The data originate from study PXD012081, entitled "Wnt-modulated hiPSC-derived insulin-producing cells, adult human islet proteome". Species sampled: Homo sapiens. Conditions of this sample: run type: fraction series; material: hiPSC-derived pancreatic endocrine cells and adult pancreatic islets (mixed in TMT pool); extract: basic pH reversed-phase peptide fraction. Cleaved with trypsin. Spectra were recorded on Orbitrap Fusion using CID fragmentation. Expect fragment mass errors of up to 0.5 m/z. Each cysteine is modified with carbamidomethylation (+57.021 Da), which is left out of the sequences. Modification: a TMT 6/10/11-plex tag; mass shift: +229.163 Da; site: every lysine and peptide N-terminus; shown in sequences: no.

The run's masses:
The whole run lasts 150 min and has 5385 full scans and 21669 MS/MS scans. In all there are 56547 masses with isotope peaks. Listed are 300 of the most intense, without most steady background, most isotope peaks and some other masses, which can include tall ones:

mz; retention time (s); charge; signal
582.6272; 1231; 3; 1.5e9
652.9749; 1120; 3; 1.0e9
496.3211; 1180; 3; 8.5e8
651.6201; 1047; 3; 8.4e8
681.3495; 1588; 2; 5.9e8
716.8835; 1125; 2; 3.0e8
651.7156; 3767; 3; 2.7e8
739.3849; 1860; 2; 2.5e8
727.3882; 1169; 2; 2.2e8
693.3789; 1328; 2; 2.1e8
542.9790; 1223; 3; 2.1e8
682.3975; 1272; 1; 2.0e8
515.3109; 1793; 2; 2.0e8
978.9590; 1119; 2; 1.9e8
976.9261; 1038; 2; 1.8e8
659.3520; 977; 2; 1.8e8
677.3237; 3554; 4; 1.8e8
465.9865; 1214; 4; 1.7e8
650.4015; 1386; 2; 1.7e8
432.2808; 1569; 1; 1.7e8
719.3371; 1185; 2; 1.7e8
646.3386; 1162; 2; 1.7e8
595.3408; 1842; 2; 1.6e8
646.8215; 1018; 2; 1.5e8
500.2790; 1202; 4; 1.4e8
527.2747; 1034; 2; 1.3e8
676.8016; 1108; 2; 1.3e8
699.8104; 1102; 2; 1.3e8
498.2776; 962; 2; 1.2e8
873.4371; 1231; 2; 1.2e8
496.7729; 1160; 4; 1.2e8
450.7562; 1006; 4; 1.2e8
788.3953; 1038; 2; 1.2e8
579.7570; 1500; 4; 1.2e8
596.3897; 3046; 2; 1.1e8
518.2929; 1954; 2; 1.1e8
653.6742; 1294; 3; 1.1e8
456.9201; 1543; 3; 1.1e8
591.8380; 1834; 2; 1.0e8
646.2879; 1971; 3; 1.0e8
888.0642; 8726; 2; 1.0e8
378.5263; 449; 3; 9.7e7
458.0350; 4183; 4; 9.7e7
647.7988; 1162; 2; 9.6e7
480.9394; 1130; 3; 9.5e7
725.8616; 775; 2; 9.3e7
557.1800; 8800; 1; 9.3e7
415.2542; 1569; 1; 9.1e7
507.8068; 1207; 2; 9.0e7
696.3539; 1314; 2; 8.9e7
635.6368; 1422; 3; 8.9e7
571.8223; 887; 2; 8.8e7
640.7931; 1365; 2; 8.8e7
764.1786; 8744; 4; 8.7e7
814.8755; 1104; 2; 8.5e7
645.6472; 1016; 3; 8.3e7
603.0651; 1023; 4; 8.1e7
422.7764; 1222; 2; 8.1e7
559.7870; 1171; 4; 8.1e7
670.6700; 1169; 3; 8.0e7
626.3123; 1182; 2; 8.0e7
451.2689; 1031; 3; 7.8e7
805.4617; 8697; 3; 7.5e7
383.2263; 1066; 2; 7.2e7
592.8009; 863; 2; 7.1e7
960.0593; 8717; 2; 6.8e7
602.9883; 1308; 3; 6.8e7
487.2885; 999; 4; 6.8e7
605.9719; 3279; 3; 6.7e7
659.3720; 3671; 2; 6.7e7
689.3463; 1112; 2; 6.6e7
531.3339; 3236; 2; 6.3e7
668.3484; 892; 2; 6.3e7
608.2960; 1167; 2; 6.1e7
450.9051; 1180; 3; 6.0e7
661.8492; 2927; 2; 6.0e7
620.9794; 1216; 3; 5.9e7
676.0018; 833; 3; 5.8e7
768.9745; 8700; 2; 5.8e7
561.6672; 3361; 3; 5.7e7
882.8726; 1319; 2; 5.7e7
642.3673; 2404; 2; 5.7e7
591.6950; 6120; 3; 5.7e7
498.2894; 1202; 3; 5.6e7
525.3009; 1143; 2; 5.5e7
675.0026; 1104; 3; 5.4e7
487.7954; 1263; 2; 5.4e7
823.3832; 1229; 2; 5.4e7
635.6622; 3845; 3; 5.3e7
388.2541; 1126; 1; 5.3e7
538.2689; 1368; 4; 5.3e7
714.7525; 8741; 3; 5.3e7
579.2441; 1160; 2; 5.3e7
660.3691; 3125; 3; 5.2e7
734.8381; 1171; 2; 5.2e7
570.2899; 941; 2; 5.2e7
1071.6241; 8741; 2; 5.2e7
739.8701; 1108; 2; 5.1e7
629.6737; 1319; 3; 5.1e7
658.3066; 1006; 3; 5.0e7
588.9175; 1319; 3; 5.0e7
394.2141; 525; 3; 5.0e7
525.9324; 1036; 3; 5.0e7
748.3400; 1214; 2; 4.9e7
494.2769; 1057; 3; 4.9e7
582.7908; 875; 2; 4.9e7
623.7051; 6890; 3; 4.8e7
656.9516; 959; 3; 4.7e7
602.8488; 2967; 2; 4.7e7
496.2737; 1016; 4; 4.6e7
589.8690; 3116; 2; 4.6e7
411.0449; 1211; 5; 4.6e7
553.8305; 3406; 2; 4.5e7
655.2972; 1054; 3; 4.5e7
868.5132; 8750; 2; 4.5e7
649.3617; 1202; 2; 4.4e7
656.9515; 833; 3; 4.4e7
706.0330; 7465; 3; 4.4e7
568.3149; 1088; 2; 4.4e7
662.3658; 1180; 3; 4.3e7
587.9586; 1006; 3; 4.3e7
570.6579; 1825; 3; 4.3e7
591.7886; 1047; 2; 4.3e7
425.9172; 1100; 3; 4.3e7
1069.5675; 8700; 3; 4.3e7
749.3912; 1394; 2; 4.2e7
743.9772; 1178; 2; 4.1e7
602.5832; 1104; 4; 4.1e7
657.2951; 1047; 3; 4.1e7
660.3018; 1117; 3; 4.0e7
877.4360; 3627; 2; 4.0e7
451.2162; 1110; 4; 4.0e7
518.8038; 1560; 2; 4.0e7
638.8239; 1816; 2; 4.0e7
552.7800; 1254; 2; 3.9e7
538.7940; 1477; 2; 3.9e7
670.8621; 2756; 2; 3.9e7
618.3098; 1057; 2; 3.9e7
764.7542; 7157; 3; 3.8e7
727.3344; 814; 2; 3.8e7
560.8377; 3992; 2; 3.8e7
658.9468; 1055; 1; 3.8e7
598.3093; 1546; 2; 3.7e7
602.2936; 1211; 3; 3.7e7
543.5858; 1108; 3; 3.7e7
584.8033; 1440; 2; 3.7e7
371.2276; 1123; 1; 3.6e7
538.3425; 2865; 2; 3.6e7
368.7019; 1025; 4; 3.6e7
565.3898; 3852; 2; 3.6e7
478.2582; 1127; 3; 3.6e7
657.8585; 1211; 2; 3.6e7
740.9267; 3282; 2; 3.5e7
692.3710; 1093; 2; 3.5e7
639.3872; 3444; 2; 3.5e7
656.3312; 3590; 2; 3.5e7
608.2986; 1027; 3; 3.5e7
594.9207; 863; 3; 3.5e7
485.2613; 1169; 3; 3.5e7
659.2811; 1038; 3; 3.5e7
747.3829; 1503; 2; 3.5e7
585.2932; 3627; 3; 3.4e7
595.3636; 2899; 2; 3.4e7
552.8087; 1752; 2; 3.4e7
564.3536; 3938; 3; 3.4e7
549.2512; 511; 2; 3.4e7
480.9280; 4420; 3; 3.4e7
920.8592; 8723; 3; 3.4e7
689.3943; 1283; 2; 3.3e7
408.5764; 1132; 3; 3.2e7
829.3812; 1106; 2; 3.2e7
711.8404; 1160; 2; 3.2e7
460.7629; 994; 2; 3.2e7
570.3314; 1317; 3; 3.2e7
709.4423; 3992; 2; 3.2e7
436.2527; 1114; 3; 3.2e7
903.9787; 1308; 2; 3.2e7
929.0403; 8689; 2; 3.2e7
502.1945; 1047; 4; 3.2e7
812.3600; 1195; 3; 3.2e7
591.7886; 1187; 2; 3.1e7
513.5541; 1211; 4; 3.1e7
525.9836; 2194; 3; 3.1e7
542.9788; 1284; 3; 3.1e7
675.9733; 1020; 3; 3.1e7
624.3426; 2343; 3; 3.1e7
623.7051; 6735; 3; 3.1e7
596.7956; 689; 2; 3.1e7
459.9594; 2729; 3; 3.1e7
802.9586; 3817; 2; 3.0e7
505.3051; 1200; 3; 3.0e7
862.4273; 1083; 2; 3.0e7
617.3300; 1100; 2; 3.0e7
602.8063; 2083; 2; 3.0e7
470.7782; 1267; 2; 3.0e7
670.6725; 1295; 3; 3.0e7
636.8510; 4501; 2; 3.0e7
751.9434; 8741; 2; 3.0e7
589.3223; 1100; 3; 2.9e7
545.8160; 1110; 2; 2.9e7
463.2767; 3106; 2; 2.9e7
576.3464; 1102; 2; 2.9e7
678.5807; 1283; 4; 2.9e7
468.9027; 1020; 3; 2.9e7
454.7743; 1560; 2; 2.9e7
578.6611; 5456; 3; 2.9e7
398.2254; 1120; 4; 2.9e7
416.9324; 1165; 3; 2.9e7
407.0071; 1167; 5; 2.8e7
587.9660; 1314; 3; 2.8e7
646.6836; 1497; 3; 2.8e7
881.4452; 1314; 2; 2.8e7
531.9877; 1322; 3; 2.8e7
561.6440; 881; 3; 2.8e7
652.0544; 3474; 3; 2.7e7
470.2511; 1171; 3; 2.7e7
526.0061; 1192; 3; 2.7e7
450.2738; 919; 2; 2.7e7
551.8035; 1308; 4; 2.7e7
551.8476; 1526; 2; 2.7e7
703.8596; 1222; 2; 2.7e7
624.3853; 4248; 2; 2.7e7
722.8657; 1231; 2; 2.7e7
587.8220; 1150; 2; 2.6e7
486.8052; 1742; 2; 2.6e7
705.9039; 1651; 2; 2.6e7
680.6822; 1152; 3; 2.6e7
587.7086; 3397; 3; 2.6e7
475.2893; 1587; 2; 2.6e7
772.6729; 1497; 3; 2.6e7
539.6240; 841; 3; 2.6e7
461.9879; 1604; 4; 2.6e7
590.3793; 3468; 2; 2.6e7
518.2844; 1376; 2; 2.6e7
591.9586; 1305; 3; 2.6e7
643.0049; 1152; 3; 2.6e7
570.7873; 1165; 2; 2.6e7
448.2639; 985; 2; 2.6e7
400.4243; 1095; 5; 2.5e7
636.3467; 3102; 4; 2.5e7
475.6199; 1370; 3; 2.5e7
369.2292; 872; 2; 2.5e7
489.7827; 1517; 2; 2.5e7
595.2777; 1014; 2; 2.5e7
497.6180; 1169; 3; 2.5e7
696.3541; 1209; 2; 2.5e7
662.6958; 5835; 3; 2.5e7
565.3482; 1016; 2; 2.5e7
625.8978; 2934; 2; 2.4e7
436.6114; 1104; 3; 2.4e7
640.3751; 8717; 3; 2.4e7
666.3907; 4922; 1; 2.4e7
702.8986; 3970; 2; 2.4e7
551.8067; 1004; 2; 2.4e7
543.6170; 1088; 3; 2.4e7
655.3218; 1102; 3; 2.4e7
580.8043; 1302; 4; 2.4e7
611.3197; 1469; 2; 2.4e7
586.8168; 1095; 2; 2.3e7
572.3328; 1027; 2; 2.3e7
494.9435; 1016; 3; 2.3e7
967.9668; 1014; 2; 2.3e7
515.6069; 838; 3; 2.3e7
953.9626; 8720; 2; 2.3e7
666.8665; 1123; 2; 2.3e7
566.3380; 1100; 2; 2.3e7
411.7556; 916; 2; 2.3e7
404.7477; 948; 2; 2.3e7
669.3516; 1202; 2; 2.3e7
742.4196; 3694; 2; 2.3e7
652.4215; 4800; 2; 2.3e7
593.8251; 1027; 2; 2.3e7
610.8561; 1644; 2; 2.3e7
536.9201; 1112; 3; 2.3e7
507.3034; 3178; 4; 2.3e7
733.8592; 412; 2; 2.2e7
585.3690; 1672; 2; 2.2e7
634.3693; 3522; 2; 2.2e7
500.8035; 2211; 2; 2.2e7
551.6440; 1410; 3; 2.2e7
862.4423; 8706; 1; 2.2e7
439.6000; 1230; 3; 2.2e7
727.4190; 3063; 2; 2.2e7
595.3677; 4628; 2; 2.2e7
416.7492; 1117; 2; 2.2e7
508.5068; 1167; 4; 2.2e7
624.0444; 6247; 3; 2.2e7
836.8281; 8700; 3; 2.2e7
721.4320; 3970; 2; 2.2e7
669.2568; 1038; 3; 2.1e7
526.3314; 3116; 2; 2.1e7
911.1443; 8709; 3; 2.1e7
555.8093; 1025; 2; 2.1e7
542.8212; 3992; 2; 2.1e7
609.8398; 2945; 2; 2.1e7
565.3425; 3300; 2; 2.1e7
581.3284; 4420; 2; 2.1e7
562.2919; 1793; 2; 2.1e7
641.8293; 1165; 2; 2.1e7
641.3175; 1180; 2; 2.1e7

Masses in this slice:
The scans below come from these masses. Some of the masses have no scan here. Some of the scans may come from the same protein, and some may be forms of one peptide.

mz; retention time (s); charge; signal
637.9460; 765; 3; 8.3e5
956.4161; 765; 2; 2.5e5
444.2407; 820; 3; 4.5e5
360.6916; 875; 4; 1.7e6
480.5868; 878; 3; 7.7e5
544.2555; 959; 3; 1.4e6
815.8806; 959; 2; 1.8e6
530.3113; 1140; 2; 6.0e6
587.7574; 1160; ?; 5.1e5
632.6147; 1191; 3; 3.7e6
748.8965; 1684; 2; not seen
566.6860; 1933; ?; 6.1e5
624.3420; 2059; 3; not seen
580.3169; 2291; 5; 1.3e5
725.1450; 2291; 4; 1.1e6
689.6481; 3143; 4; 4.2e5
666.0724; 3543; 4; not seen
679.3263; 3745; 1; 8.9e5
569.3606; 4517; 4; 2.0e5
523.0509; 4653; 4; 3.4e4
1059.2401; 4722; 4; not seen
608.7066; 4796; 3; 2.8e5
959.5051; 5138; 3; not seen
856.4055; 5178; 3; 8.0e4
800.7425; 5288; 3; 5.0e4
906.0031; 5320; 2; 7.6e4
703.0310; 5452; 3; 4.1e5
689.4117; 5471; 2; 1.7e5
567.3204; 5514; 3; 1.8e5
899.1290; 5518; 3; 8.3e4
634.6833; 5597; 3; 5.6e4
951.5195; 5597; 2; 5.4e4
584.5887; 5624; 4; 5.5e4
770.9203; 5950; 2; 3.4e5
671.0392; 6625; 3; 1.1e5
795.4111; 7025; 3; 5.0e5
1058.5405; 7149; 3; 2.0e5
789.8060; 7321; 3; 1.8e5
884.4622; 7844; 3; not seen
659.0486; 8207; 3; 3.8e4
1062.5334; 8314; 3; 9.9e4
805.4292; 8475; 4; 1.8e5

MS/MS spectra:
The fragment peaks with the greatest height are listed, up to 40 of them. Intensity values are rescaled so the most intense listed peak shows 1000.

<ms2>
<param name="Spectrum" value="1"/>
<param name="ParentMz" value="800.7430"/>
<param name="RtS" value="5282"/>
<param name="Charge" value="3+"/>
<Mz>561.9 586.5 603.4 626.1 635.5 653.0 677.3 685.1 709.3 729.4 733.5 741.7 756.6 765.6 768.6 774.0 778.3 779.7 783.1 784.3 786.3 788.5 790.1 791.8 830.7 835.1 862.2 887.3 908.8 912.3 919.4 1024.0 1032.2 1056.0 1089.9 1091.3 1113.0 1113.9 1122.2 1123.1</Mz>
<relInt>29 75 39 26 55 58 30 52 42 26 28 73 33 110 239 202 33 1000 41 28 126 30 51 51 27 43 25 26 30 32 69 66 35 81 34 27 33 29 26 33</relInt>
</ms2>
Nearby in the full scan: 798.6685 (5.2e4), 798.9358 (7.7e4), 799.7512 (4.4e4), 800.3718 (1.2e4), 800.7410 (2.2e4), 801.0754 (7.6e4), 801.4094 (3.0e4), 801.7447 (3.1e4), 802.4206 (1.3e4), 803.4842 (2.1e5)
Leading candidate: DKEFGSM(+15.99)VLELNASDDR [fairly high]
Protein: Replication factor C subunit 5 (RFC5, P40937)
Interpreted peaks: y6 (677.3), b15(2+) (1056.0)

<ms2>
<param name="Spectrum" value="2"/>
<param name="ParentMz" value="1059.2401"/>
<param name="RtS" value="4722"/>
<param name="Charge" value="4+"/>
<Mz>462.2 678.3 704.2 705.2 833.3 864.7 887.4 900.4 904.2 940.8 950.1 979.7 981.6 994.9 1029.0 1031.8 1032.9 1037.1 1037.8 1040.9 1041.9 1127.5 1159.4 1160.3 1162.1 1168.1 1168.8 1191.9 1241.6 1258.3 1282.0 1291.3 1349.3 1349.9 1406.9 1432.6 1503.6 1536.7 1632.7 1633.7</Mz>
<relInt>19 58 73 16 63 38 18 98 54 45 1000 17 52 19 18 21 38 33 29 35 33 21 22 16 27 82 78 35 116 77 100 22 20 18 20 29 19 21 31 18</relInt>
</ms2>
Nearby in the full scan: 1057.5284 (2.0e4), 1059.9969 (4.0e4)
Leading candidate: AKQEPEVN(+0.98)GGSGDAVPSGNEVSENMEEEAENQAESR [fairly high]
Protein: Nuclear autoantigenic sperm protein (NASP, P49321)
Interpreted peaks: y6 (704.2), y8 (904.2), y10 (1162.1), y11 (1291.3), y21(2+) (1168.1), b8(2+) (678.3), b13(2+) (864.7), b14(2+) (900.4), b15(2+) (950.1), b19(2+) (1127.5), b20(2+) (1191.9), b21(2+) (1241.6), b24(2+) (1406.9), b26(2+) (1536.7), y21-H2O(2+) (1159.4), y6+i (705.2)

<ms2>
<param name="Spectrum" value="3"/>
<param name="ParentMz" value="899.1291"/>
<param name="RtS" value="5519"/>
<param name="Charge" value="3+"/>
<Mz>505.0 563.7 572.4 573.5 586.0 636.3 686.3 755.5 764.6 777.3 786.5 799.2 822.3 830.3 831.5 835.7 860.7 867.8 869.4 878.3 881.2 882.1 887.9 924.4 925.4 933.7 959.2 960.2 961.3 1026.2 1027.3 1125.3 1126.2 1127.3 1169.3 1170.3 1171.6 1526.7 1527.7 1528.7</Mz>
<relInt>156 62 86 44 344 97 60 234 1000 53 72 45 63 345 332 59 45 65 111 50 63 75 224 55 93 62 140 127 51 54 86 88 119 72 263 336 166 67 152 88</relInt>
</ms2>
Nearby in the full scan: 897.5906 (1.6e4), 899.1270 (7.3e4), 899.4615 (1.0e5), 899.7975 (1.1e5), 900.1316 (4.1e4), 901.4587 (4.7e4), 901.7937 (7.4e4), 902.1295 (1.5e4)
Leading candidate: DGAVNGPSVVGDQTPIEPQTSIER [fairly high]
Protein: Nuclear autoantigenic sperm protein (NASP, P49321)
Interpreted peaks: y7 (830.3), y8 (959.2), y10 (1169.3), y15(2+) (835.7), b5 (686.3), b9 (1026.2), b10 (1125.3), b14 (1526.7), b16(2+) (869.4), b7-H2O (822.3), b17-H2O(2+) (924.4)

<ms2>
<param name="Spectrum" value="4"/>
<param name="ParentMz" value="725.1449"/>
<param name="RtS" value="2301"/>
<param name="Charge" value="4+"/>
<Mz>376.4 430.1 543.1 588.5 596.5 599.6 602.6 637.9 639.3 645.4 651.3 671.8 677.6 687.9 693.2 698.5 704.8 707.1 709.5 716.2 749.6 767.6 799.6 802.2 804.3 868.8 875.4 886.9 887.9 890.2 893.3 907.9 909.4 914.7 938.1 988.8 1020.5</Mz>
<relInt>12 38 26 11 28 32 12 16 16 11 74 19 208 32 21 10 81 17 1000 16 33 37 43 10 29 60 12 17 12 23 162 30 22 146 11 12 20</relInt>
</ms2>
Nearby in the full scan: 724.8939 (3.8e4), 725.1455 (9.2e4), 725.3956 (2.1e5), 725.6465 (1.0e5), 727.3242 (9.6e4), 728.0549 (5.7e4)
Leading candidate: SLAKPETDKEQDSEM(+15.99)EK [high]
Protein: Nuclear autoantigenic sperm protein (NASP, P49321)
Interpreted peaks: y9(2+) (799.6), y13(2+) (1020.5), b6(2+) (543.1), b12(3+) (677.6)

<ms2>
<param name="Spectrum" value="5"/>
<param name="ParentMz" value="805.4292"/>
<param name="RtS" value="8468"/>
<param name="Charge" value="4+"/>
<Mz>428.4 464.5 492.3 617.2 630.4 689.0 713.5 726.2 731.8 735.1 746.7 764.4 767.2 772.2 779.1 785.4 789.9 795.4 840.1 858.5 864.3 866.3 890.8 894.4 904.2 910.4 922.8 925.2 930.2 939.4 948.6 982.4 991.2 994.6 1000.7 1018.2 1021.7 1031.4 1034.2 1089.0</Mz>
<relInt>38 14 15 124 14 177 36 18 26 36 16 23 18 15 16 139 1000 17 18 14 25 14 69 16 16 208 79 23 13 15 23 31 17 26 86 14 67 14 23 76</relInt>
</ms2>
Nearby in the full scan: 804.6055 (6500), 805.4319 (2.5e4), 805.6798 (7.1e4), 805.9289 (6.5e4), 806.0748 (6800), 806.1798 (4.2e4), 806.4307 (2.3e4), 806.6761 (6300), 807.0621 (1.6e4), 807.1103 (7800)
Leading candidate: M(+15.99)DPLNNINVDKDKPYLYCFR [fairly high]
Protein: Neurobeachin (NBEA, Q8NFP9)
Interpreted peaks: y10(3+) (617.2), y11(2+) (982.4), b12(2+) (922.8), y7-H2O (1000.7)

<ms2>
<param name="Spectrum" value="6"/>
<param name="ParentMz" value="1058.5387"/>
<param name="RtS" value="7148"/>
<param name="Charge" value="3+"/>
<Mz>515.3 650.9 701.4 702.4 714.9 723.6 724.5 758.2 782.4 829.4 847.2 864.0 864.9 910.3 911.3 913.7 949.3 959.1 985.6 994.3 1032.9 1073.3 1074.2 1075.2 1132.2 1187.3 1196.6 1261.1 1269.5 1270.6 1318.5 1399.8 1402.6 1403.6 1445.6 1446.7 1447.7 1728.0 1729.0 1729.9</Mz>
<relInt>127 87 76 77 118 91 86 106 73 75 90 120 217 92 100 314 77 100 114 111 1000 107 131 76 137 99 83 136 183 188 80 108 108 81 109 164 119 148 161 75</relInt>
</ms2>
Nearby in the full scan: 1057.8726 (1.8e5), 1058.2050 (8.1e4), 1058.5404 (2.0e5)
Leading candidate: AAAAAALSGAGTPPAGGGAGGGGAGGGGSPPGGWAVAR [low] or LLDEM(+15.99)FDSTASQFLAVLEALSDSNRR [very low]
More than one peptide fits the precursor and some of the fragments.
Interpreted peaks (best match): b9 (913.7), b22(2+) (911.3), y25-H2O(2+) (959.1), b16-H2O (1446.7), b16-H2O+i (1447.7)

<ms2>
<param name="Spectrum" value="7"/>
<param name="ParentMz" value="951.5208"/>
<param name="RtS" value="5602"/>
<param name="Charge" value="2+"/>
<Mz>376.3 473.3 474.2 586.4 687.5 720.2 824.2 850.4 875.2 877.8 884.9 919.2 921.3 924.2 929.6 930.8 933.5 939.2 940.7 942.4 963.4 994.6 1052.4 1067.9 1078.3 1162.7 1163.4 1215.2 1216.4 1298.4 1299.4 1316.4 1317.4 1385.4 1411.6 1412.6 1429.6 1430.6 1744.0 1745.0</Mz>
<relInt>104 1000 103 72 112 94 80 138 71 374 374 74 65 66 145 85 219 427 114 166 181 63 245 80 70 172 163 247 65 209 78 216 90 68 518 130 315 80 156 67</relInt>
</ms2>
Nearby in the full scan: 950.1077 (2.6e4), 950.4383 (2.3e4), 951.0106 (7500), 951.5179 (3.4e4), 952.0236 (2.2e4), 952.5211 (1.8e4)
Leading candidate: ENSTYDLYTIPK [high]
Protein: Coatomer subunit alpha (COPA, P53621)
Interpreted peaks: y1 (376.3), y3 (586.4), y4 (687.5), y5 (850.4), y6 (963.4), y7 (1078.3), b5 (824.2), b6 (939.2), b7 (1052.4), b8 (1215.2), b9 (1316.4), b6-H2O (921.3), b9-H2O (1298.4), b10-H2O (1411.6), y2 or b2 (473.3), y10 or b10 (1429.6), p-H2O(2+) (942.4), b8+i (1216.4), b9+i (1317.4), b10-H2O+i (1412.6)

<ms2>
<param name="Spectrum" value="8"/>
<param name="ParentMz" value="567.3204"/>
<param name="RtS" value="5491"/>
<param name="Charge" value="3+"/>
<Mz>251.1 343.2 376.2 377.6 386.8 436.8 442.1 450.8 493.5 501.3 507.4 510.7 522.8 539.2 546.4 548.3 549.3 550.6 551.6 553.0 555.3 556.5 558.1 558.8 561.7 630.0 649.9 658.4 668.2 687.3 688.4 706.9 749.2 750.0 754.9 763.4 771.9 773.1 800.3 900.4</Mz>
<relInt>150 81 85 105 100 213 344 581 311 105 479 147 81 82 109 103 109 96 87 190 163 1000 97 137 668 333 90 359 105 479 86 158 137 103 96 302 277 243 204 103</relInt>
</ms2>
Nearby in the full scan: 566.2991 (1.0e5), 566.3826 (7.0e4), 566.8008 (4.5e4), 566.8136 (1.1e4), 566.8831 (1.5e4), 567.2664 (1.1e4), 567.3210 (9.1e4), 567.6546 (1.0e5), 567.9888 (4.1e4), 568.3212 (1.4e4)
Leading candidate: RDALSQLMNGPIR [high]
Protein: Retinoid-inducible serine carboxypeptidase (SCPEP1, Q9HB40)
Interpreted peaks: y4 (442.1), y5 (556.5), y6 (687.3), y7 (800.3), b2 (501.3), b2(2+) (251.1), b4(2+) (343.2), b5(2+) (386.8), b6 (900.4), b6(2+) (450.8), b7(2+) (507.4), b9(2+) (630.0), b10(2+) (658.4), b11(2+) (706.9), b12(2+) (763.4), y5-NH3 (539.2), b4-NH3 (668.2), y6+i (688.4)

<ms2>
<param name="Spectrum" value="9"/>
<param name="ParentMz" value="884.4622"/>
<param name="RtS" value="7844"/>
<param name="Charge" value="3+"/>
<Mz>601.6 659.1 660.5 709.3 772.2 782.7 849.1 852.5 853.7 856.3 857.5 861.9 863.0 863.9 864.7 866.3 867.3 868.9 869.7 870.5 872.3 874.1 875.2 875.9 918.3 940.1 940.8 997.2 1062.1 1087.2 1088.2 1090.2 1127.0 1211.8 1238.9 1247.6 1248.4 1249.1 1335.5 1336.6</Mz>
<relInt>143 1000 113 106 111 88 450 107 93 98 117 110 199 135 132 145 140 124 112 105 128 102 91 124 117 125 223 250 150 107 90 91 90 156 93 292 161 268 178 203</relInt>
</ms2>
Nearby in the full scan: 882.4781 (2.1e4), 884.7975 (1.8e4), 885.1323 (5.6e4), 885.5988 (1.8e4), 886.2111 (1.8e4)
Leading candidate: AVEKGEEDTFSDLIWSNPR [high]
Protein: Ankyrin repeat and LEM domain-containing protein 2 (ANKLE2, Q86XL3)
Interpreted peaks: y6 (772.2), y11 (1335.5), y16(2+) (1062.1), y17(2+) (1127.0), b7(2+) (601.6), b9(2+) (709.3), b13(2+) (940.8), b14(2+) (997.2), b15(2+) (1090.2), b8(2+) or y5 (659.1)

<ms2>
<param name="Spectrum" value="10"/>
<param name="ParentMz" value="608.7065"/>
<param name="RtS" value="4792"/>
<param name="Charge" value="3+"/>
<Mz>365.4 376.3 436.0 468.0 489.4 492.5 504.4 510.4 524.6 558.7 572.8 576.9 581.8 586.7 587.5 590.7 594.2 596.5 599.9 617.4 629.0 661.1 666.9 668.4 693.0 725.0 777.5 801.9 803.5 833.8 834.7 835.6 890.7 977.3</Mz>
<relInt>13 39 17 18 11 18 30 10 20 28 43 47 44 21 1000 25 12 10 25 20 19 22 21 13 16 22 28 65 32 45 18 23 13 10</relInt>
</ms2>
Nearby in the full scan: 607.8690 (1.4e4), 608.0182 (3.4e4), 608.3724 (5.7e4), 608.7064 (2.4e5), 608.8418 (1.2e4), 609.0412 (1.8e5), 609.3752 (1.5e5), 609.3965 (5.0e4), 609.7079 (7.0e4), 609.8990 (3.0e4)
Leading candidate: KM(+15.99)ISLCLQK [high]
Protein: Serine/threonine-protein kinase OSR1 (OXSR1, O95747)
Interpreted peaks: y1 (376.3), y2 (504.4), y4 (777.5), b1 (587.5), b7(2+) (661.1), b8(2+) (725.0)

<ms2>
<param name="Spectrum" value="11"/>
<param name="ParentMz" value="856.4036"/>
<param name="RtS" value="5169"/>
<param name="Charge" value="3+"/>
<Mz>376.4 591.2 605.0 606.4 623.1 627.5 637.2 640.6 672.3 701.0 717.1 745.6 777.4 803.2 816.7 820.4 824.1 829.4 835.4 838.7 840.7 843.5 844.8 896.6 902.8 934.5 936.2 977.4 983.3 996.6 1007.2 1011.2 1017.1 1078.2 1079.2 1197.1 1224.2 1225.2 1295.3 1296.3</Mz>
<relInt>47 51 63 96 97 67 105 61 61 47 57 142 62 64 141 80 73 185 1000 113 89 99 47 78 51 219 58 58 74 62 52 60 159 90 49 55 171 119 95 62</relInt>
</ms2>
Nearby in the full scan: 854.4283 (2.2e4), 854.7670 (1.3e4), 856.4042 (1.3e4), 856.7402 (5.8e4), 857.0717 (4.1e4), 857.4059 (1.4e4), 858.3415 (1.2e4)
Leading candidate: GM(+15.99)LLGVFDGHAGCACSQAVSER [high]
Protein: [Pyruvate dehydrogenase [acetyl-transferring]]-phosphatase 1, mitochondrial (PDP1, Q9P0J1)
Interpreted peaks: y8 (936.2), y9 (1007.2), y11 (1224.2), y12 (1295.3), y14(2+) (745.6), b8 (1078.2), b10(2+) (637.2), b11(2+) (672.3), b14(2+) (816.7), b21(2+) (1197.1), b8+i (1079.2), y11+i (1225.2), y12+i (1296.3)

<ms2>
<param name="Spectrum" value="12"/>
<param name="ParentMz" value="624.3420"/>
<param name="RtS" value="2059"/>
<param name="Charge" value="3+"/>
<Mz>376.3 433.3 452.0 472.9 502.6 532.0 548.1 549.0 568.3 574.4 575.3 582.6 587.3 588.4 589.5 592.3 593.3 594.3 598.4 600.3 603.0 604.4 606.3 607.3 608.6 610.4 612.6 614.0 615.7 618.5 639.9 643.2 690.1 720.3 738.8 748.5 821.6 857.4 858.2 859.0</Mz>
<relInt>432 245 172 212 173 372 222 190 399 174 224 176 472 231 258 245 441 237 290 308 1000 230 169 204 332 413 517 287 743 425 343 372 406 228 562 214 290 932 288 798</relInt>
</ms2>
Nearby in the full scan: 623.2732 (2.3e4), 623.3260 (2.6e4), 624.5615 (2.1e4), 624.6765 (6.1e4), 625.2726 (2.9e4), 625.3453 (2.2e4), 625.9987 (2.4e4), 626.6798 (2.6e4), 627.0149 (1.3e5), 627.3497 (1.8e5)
Leading candidate: KPFACSECGK [high]
Protein: Zinc finger protein 460 (ZNF460, Q14592)
Interpreted peaks: y1 (376.3), y2 (433.3), y3 (593.3), y9(2+) (643.2), b1 (587.3), b4(2+) (452.0), b5(2+) (532.0), b7(2+) (639.9), b8(2+) (720.3), b9(2+) (748.5), b6(2+) or y3-H2O (575.3), p-H2O(3+) (618.5), b1+i (588.4)

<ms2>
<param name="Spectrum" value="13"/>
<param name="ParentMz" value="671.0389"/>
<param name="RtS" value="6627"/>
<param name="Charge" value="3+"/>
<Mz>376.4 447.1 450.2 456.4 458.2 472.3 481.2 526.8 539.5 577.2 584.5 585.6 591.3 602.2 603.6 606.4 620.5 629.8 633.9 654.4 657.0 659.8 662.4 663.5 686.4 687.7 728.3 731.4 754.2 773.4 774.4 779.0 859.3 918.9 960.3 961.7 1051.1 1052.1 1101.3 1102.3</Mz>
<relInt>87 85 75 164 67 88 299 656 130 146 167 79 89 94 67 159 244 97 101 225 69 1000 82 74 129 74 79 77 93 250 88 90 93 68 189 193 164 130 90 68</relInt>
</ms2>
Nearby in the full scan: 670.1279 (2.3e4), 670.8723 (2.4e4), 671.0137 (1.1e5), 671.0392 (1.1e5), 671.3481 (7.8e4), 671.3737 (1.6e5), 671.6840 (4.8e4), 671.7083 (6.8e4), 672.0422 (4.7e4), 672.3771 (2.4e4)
Leading candidate: LIPEQSFGHSFYK [high]
Protein: Neurobeachin (NBEA, Q8NFP9)
Interpreted peaks: y1 (376.4), y2 (539.5), y3 (686.4), y4 (773.4), b2 (456.4), b10-H2O(2+) or a4 (654.4), y4+i (774.4)

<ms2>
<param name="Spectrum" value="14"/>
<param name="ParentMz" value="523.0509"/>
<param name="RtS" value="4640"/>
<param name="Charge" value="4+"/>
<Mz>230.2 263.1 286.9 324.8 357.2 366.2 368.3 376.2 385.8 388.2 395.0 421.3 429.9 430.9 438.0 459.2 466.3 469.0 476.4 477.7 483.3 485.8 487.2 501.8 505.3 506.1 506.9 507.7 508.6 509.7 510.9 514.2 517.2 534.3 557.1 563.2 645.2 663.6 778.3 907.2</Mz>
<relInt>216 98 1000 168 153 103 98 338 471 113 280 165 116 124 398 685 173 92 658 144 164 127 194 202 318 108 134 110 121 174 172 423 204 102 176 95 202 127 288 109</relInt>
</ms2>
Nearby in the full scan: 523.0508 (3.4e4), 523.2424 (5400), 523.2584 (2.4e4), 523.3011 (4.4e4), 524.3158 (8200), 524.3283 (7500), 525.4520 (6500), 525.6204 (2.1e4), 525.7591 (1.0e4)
Leading candidate: RKDNPIEDELVFR [high]
Protein: Tripartite motif-containing protein 3 (TRIM3, O75382)
Interpreted peaks: y3 (421.3), y4 (534.3), y5 (663.6), y6 (778.3), b3(2+) (429.9), b7(3+) (438.0), b8(3+) (476.4)

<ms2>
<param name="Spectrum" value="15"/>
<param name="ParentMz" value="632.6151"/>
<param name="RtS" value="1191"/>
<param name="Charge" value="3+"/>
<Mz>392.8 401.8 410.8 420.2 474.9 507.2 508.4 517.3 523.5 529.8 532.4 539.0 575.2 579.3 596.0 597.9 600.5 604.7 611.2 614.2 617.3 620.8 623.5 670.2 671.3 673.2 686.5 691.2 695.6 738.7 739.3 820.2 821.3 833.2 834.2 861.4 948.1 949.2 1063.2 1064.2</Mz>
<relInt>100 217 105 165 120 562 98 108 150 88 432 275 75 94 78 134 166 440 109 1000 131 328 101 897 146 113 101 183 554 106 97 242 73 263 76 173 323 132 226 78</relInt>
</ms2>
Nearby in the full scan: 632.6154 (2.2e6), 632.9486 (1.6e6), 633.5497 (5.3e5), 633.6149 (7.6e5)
Leading candidate: ASESSEQDYYSNMR [high]
Protein: RNA-binding protein 45 (RBM45, Q8IUH3)
Interpreted peaks: y3 (420.2), y4 (507.2), y5 (670.2), y6 (833.2), y8(2+) (539.0), b3 (517.3), b5 (691.2), b6 (820.2), b8(2+) (532.4), b9(2+) (614.2), b10(2+) (695.6), b11(2+) (738.7), b13(2+) (861.4), y8-H2O(2+) (529.8), b5-H2O (673.2), b9-H2O(2+) (604.7), b7(2+) or y7(2+) (474.9), y7 or b7 (948.1), y4+i (508.4), y5+i (671.3), b6+i (821.3), y6+i (834.2)

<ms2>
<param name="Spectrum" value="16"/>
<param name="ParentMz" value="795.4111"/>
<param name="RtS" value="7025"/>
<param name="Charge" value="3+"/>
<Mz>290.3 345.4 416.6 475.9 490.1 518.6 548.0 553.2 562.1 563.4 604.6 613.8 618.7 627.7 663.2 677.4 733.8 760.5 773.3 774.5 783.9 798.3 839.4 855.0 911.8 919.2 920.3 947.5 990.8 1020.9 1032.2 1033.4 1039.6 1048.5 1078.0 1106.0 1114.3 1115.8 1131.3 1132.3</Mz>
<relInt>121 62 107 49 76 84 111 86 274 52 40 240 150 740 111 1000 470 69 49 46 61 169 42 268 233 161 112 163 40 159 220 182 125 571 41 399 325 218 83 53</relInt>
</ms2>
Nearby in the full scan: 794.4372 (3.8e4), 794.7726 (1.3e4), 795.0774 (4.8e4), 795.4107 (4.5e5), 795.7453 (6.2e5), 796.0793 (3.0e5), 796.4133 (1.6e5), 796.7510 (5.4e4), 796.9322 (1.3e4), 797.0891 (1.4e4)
Leading candidate: DKEFGSMVLELNASDDR [high]
Protein: Replication factor C subunit 5 (RFC5, P40937)
Interpreted peaks: y2 (290.3), y5 (563.4), y8 (919.2), y16(2+) (1020.9), b1 (345.4), b3(2+) (416.6), b4(2+) (490.1), b5(2+) (518.6), b6(2+) (562.1), b7(2+) (627.7), b9(2+) (733.8), b10(2+) (798.3), b12(2+) (911.8), b13(2+) (947.5), b14(2+) (990.8), b15(2+) (1048.5), b16(2+) (1106.0), y7-NH3 (773.3), y8+i (920.3)

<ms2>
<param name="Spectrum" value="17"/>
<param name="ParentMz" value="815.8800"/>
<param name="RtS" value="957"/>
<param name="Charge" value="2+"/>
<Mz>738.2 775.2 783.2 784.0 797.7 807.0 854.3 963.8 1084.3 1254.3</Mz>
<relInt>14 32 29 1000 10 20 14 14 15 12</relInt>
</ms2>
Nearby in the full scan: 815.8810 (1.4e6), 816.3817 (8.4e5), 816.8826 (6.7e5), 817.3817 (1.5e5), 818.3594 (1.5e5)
Leading candidate: M(+15.99)GITEYNNQCR [fairly high]
Protein: Isoleucine--tRNA ligase, cytoplasmic (IARS1, P41252)
Interpreted peaks: p-H2O(2+) (807.0)

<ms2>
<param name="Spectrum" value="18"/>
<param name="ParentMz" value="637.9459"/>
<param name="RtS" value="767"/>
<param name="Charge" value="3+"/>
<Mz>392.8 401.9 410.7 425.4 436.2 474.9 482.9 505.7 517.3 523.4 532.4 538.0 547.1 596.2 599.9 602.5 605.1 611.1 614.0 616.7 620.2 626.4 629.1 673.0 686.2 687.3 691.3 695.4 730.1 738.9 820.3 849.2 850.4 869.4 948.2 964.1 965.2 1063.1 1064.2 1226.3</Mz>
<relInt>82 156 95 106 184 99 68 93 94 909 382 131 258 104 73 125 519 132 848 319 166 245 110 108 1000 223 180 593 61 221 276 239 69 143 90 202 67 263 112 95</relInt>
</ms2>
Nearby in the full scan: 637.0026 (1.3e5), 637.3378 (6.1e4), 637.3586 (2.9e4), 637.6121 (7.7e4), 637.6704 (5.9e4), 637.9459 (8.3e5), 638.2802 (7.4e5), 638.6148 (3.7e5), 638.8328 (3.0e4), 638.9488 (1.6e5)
Relative to scan 15, this peptide measures about 15.99 Da heavier. The peaks in common include that scan's b3, b5, b6, b8(2+), b9(2+), b10(2+) and b11(2+). Moved by the same mass, divided by the ion's charge: scan 15's b13(2+) to 869.4, y3 to 436.2, y5 to 686.2, y6 to 849.2, y8(2+) to 547.1.
Leading candidate: ASESSEQDYYSNM(+15.99)R [high]
Protein: RNA-binding protein 45 (RBM45, Q8IUH3)
Interpreted peaks: y3 (436.2), y5 (686.2), y6 (849.2), y6(2+) (425.4), y7 (964.1), y7(2+) (482.9), y8(2+) (547.1), y9(2+) (611.1), b3 (517.3), b5 (691.3), b6 (820.3), b6(2+) (410.7), b7 (948.2), b7(2+) (474.9), b8(2+) (532.4), b9 (1226.3), b9(2+) (614.0), b10(2+) (695.4), b11(2+) (738.9), b13(2+) (869.4), b11-H2O(2+) (730.1), b8-H2O(2+) or y4 (523.4), y5+i (687.3), y6+i (850.4), y7+i (965.2)

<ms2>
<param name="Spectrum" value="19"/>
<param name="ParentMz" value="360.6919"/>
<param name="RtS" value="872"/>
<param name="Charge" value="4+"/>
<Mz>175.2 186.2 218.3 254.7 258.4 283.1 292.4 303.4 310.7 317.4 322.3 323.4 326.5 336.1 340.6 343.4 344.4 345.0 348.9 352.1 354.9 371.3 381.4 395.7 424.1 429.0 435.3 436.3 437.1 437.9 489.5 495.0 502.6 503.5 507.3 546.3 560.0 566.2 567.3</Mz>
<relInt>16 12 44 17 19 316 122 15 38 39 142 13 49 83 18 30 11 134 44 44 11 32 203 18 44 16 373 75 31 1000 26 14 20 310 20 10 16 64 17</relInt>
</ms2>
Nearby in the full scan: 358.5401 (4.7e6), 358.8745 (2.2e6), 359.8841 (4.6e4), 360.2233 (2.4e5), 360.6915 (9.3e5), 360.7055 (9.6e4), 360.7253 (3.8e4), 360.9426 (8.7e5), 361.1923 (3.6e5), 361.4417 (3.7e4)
Leading candidate: HEHQLMLM(+15.99)R [high]
Protein: Paraspeckle component 1 (PSPC1, Q8WXF1)
Interpreted peaks: y2 (322.3), y3 (435.3), y3(2+) (218.3), y4 (566.2), b3(2+) (317.4), b4(2+) (381.4), b5(2+) (437.9), b5(3+) (292.4), b6(2+) (503.5), b6(3+) (336.1), y3+i (436.3), y4+i (567.3)

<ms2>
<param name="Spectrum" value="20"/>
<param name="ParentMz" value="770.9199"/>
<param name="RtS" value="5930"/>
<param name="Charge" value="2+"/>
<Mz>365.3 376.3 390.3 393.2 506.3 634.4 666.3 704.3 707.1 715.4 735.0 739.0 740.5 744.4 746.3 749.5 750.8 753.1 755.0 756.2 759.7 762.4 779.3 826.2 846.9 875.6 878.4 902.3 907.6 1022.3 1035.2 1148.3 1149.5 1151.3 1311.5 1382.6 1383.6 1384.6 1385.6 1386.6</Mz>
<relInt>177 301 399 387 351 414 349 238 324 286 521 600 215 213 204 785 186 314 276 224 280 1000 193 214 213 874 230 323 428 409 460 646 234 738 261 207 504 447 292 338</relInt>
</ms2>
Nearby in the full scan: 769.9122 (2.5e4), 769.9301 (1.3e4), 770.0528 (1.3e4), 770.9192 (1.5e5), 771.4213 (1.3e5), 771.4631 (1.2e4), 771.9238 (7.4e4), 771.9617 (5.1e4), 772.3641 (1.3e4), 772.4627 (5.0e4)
Leading candidate: YLQQIFESQR [high]
Protein: SWI/SNF-related matrix-associated actin-dependent regulator of chromatin subfamily D member 1 (SMARCD1, Q96GM5)
Interpreted peaks: y3 (390.3), y5 (666.3), y6 (779.3), y7 (907.6), b1 (393.2), b2 (506.3), b3 (634.4), b5 (875.6), b4-H2O (744.4), a1 (365.3)

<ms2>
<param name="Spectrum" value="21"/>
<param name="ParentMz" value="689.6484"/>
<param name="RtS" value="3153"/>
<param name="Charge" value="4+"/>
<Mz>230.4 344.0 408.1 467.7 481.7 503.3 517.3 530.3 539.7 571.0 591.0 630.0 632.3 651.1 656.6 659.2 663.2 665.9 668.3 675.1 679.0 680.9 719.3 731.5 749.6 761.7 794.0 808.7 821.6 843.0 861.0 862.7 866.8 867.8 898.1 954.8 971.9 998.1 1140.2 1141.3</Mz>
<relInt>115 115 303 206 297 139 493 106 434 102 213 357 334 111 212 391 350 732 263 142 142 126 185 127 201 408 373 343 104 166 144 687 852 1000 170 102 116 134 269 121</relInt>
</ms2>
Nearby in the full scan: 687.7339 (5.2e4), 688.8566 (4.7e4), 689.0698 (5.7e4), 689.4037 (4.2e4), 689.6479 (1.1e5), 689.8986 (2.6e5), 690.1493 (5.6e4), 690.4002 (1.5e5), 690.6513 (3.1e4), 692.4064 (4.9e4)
Leading candidate: KVQFAPEKPGPQPSAETTR [high]
Protein: Beta-arrestin-2 (ARRB2, P32121)
Interpreted peaks: y11(2+) (571.0), y12(2+) (749.6), y14(2+) (862.7), y15(2+) (898.1), y16(2+) (971.9), b2(2+) (344.0), b3(2+) (408.1), b4(2+) (481.7), b5(2+) (517.3), b7(2+) (630.0), b8(2+) (808.7), b10(3+) (591.0), b12(2+) (998.1), b12(3+) (665.9), b16(3+) (794.0)

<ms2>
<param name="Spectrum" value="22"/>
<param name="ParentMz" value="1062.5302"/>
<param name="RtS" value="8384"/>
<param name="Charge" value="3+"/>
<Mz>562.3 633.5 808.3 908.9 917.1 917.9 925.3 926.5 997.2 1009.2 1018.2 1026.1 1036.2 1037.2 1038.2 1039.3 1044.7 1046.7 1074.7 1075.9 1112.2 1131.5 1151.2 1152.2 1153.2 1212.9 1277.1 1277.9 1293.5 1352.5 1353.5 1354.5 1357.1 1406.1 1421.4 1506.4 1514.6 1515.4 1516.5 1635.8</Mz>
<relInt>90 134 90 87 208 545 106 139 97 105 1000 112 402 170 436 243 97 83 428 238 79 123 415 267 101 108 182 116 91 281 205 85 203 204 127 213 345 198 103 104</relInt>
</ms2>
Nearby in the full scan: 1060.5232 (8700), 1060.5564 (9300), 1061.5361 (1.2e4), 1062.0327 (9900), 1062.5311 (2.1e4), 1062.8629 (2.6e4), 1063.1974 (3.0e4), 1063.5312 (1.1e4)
Leading candidate: DEGNYLDDALVRQDAQDLYEAGEK [high]
Protein: Annexin A4 (ANXA4, P09525)
Interpreted peaks: y3 (562.3), y6 (925.3), y7 (1038.2), y10 (1352.5), y22(2+) (1357.1), y23(2+) (1421.4), b5 (808.3), b7 (1036.2), b8 (1151.2), b14(2+) (917.9), b17(2+) (1074.7), b18(2+) (1131.5), b19(2+) (1212.9), b20(2+) (1277.1), b14-NH3(2+) or b14-H2O(2+) (908.9), y16(2+) or b7-H2O (1018.2), b7+i (1037.2), y7+i (1039.3), b8+i (1152.2), y10+i (1353.5)

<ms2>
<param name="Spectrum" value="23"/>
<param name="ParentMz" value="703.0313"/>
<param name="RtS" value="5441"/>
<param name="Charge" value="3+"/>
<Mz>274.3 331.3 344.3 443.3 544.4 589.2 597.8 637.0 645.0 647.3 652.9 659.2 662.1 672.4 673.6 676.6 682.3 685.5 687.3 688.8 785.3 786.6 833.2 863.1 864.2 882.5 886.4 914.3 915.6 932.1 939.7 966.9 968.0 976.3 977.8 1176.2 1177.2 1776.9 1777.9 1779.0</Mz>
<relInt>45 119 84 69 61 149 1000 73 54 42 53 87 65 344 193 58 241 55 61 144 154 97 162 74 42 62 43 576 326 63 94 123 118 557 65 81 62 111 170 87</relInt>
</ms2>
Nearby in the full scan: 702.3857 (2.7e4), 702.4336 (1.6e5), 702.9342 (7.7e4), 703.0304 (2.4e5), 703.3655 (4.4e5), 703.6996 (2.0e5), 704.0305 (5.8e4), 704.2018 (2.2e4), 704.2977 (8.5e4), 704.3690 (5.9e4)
Leading candidate: NVTQIEPFCLETDRR [high]
Protein: Targeting protein for Xklp2 (TPX2, Q9ULW0)
Interpreted peaks: y2 (331.3), y4(2+) (274.3), y10(2+) (662.1), y13(2+) (833.2), y14(2+) (882.5), b1 (344.3), b2 (443.3), b3 (544.4), b4 (672.4), b5 (785.3), b6 (914.3), b13 (1776.9), b14(2+) (966.9), y10-H2O(2+) (652.9), b4+i (673.6)

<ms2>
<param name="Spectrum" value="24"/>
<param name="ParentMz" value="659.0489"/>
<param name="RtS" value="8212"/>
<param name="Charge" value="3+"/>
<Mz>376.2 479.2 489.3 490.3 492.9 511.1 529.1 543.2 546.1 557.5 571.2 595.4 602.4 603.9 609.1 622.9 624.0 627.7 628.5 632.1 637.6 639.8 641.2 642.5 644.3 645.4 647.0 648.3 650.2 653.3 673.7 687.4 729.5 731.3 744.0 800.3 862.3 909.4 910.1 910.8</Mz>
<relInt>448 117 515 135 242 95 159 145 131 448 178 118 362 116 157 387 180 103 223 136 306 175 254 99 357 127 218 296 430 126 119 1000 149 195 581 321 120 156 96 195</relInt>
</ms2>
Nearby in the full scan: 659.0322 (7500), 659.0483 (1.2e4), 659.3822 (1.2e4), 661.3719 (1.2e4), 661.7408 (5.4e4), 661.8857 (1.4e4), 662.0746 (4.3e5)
Leading candidate: NRELLEEMEILK [high]
Protein: Serine/threonine-protein kinase MRCK beta (CDC42BPB, Q9Y5S2)
Interpreted peaks: y1 (376.2), y2 (489.3), y3 (602.4), y4 (731.3), y5 (862.3), y9(2+) (673.7), b6(2+) (492.9), b7(2+) (557.5), b8(2+) (622.9), b9(2+) (687.4), b10(2+) (744.0), b11(2+) (800.3), p-H2O(3+) (653.3), y2+i (490.3)

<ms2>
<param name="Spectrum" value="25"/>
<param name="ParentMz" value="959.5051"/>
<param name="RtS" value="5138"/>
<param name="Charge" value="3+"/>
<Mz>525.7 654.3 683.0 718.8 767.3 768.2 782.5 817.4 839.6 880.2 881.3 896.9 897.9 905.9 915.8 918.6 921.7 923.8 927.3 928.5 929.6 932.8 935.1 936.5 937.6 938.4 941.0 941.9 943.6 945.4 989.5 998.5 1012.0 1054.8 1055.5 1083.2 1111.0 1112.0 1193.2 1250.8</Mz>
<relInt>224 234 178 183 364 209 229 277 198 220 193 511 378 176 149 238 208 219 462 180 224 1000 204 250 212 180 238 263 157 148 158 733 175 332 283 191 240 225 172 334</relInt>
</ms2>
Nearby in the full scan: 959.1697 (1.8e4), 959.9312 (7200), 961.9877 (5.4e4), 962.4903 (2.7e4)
Leading candidate: KGQYDGQEAQNDAMILYDK picked at isotope +2 [fairly high]
Protein: A-kinase anchor protein 10, mitochondrial (AKAP10, O43572)
Interpreted peaks: y3 (654.3), y4 (767.3), y5 (880.2), b5(2+) (525.7), b8(2+) (683.0), b10(2+) (782.5), b11(2+) (839.6), b12(2+) (896.9), b13(2+) (932.8), b15(2+) (1054.8), b16(2+) (1111.0), y4+i (768.2)

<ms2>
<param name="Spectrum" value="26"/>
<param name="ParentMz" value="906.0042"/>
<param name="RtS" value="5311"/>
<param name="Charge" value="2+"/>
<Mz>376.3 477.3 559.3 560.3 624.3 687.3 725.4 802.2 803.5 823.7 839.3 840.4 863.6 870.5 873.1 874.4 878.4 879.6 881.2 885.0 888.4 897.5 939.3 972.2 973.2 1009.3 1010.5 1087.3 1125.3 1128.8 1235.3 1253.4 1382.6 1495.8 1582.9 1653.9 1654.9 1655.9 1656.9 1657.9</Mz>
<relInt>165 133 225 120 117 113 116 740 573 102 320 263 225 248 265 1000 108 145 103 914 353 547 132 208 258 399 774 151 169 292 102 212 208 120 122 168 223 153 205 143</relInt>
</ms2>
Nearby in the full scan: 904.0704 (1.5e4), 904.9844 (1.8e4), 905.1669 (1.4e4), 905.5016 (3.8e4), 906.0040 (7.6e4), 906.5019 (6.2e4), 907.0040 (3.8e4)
Leading candidate: SIEQDAVNTFTK [high]
Protein: A-kinase anchor protein 10, mitochondrial (AKAP10, O43572)
Interpreted peaks: y1 (376.3), y2 (477.3), y3 (624.3), y4 (725.4), y5 (839.3), y7 (1009.3), b3 (559.3), b4 (687.3), b5 (802.2), b6 (873.1), b7 (972.2)

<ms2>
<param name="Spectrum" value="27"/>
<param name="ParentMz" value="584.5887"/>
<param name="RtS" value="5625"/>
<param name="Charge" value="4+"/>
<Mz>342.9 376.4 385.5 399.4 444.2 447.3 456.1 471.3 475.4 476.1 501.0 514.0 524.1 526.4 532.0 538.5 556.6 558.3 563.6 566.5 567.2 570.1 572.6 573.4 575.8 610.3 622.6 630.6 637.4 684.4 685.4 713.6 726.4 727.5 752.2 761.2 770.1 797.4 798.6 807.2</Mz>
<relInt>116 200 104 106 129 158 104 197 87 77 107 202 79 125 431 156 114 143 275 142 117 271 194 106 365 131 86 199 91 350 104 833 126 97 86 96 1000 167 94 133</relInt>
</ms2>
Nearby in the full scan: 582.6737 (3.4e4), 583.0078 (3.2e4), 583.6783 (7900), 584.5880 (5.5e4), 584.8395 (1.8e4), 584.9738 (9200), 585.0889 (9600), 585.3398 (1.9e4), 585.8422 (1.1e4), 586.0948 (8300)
Leading candidate: IVQNILGNEHQHLYAK [high]
Protein: Serine/threonine-protein kinase Nek1 (NEK1, Q96PY6)
Interpreted peaks: y1 (376.4), y2 (447.3), y3 (610.3), y10(2+) (713.6), y11(2+) (770.1), b4 (684.4), b5 (797.4), b4+i (685.4)

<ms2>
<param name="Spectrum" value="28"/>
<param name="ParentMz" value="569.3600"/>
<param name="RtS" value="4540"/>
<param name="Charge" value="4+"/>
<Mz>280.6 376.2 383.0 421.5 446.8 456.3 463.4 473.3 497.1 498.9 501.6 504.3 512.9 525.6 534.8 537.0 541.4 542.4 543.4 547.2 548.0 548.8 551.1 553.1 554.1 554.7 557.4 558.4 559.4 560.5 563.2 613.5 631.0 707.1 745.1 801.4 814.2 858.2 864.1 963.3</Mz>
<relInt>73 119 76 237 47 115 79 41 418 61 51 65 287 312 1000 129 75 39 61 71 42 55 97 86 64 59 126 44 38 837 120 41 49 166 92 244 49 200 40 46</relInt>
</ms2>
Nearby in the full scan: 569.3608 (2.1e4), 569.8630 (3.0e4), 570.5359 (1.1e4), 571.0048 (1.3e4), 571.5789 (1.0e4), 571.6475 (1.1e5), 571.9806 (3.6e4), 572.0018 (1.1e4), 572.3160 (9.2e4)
Leading candidate: SKKDDINLLPSK [high]
Protein: Targeting protein for Xklp2 (TPX2, Q9ULW0)
Interpreted peaks: y1 (376.2), y2 (463.4), y3 (560.5), b7(2+) (745.1), b7(3+) (497.1), b9(2+) (858.2), y3-NH3 (543.4), b8(3+) or y10(3+) (534.8), b8(2+) or y10(2+) (801.4)

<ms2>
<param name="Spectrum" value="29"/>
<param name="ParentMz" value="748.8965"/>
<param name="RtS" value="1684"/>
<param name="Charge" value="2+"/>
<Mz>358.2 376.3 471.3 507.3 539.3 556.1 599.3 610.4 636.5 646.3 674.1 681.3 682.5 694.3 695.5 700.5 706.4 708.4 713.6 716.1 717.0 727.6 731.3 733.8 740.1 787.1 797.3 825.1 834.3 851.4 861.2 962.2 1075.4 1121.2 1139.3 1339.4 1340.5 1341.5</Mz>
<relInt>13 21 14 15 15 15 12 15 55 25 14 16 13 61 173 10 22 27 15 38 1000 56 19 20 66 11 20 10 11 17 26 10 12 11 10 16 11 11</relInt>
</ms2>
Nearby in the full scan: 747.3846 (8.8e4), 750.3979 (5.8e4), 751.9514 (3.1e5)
Leading candidate: QLQM(+15.99)DEMK [fairly high]
Protein: Optineurin (OPTN, Q96CV9)
Interpreted peaks: y1 (376.3), y3 (636.5), b5 (861.2), p-H2O(2+) (740.1)

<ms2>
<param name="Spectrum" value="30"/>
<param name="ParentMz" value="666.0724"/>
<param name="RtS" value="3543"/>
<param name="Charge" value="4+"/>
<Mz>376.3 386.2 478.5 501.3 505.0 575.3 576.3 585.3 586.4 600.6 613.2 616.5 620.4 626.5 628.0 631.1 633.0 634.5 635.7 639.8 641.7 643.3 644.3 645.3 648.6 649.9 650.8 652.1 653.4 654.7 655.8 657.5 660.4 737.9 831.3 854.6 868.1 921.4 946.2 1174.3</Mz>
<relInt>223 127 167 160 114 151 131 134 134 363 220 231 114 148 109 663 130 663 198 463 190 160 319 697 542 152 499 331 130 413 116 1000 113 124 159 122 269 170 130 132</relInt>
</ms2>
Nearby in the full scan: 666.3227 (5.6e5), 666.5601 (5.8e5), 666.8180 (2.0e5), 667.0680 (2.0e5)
Leading candidate: no confident match

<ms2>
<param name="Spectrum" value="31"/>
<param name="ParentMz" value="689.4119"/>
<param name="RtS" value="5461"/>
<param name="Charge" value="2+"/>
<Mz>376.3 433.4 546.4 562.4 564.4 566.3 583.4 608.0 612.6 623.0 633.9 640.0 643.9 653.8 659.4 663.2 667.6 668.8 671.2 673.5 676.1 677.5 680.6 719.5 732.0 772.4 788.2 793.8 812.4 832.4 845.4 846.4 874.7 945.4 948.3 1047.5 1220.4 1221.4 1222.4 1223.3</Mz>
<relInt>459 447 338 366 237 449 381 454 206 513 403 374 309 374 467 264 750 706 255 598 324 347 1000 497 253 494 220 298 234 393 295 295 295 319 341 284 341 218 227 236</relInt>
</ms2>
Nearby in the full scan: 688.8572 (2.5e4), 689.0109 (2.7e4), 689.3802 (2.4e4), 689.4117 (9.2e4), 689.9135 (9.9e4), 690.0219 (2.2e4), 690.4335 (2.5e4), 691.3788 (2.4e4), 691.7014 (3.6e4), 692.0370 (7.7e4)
Leading candidate: TVCELLGK [high]
Protein: Cytoplasmic dynein 2 heavy chain 1 (DYNC2H1, Q8NCM8)
Interpreted peaks: y1 (376.3), y2 (433.4), y3 (546.4), y4 (659.4), y5 (788.2), y6 (948.3), y7 (1047.5), b4 (719.5), b5 (832.4), b6 (945.4), a3 (562.4), p-H2O(2+) (680.6)

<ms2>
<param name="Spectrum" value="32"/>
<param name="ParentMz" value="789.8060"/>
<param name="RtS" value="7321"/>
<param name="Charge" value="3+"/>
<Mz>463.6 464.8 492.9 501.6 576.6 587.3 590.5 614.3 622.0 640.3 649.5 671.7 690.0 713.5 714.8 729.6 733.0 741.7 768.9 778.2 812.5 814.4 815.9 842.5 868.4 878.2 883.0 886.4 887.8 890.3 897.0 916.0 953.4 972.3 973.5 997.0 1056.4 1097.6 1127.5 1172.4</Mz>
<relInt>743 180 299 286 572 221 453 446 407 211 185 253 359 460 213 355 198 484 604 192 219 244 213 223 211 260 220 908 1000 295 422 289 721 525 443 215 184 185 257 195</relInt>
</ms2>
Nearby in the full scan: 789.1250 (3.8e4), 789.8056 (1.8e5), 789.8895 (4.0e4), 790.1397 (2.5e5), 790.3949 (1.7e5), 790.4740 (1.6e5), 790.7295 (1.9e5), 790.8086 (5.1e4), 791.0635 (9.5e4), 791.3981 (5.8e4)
Leading candidate: SIAIGSQPVLTVGTTHISK [high]
Protein: Endoplasmic reticulum lectin 1 (ERLEC1, Q96DZ1)
Interpreted peaks: y2 (463.6), y3 (576.6), y4 (713.5), y5 (814.4), y9(2+) (587.3), y12(2+) (741.7), b4 (614.3), b5 (671.7), b16(2+) (897.0), b17(2+) (953.4), b18(2+) (997.0), b11-H2O(2+) (640.3), b14-H2O(2+) (768.9), b16-H2O(2+) (887.8), y2+i (464.8)

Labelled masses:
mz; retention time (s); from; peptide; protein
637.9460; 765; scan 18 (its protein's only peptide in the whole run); ASESSEQDYYSNM(+15.99)R; RBM45 (rests on one peptide)
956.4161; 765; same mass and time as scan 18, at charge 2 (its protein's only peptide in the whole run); ASESSEQDYYSNM(+15.99)R; RBM45 (rests on one peptide)
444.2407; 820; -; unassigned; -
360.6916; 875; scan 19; HEHQLMLM(+15.99)R; PSPC1
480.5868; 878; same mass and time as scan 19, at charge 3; HEHQLMLM(+15.99)R; PSPC1
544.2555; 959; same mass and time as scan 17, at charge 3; M(+15.99)GITEYNNQCR; IARS1
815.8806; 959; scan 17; M(+15.99)GITEYNNQCR; IARS1
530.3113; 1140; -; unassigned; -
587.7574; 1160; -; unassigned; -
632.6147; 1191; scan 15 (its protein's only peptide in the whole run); ASESSEQDYYSNMR; RBM45 (rests on one peptide)
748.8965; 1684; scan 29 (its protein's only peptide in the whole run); QLQM(+15.99)DEMK; OPTN (rests on one peptide)
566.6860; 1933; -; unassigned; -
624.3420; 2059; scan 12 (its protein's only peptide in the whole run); KPFACSECGK; ZNF460 (rests on one peptide)
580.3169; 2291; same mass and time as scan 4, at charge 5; SLAKPETDKEQDSEM(+15.99)EK; NASP
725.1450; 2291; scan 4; SLAKPETDKEQDSEM(+15.99)EK; NASP
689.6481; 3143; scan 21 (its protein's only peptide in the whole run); KVQFAPEKPGPQPSAETTR; ARRB2 (rests on one peptide)
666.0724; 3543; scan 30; unassigned; -
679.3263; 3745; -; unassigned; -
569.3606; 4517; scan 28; SKKDDINLLPSK; TPX2
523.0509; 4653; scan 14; RKDNPIEDELVFR; TRIM3
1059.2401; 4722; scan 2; AKQEPEVN(+0.98)GGSGDAVPSGNEVSENMEEEAENQAESR; NASP
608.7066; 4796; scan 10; KM(+15.99)ISLCLQK; OXSR1
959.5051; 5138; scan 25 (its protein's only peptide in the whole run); KGQYDGQEAQNDAMILYDK picked at isotope +2; AKAP10 (rests on one peptide)
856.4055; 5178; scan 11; GM(+15.99)LLGVFDGHAGCACSQAVSER; PDP1
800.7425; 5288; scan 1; DKEFGSM(+15.99)VLELNASDDR; RFC5
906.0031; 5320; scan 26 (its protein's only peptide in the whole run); SIEQDAVNTFTK; AKAP10 (rests on one peptide)
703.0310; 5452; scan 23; NVTQIEPFCLETDRR; TPX2
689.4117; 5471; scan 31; TVCELLGK; DYNC2H1
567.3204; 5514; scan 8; RDALSQLMNGPIR; SCPEP1
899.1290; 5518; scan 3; DGAVNGPSVVGDQTPIEPQTSIER; NASP
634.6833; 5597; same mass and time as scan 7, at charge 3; ENSTYDLYTIPK; COPA
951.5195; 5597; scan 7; ENSTYDLYTIPK; COPA
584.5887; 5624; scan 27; IVQNILGNEHQHLYAK; NEK1
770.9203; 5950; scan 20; YLQQIFESQR; SMARCD1
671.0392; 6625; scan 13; LIPEQSFGHSFYK; NBEA
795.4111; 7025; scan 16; DKEFGSMVLELNASDDR; RFC5
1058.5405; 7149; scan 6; AAAAAALSGAGTPPAGGGAGGGGAGGGGSPPGGWAVAR (uncertain); -
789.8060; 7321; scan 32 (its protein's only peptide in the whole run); SIAIGSQPVLTVGTTHISK; ERLEC1 (rests on one peptide)
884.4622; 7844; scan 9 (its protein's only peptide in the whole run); AVEKGEEDTFSDLIWSNPR; ANKLE2 (rests on one peptide)
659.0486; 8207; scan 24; NRELLEEMEILK; CDC42BPB
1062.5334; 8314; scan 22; DEGNYLDDALVRQDAQDLYEAGEK; ANXA4
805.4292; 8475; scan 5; M(+15.99)DPLNNINVDKDKPYLYCFR; NBEA

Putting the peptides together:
- Scans 2, 3 and 4: 3 peptides of Nuclear autoantigenic sperm protein (NASP, P49321). These scans cover residues 164-180, 377-400 and 735-770 of its 788 residues.
- Scans 5 and 13: 2 peptides of Neurobeachin (NBEA, Q8NFP9). These scans cover residues 265-284 and 1630-1642 of its 2946 residues.
- Scans 23 and 28: 2 peptides of Targeting protein for Xklp2 (TPX2, Q9ULW0). These scans cover residues 346-357 and 586-600 of its 747 residues.
- Scans 25 and 26: 2 peptides of A-kinase anchor protein 10, mitochondrial (AKAP10, O43572). These scans cover residues 293-304 and 423-441 of its 662 residues.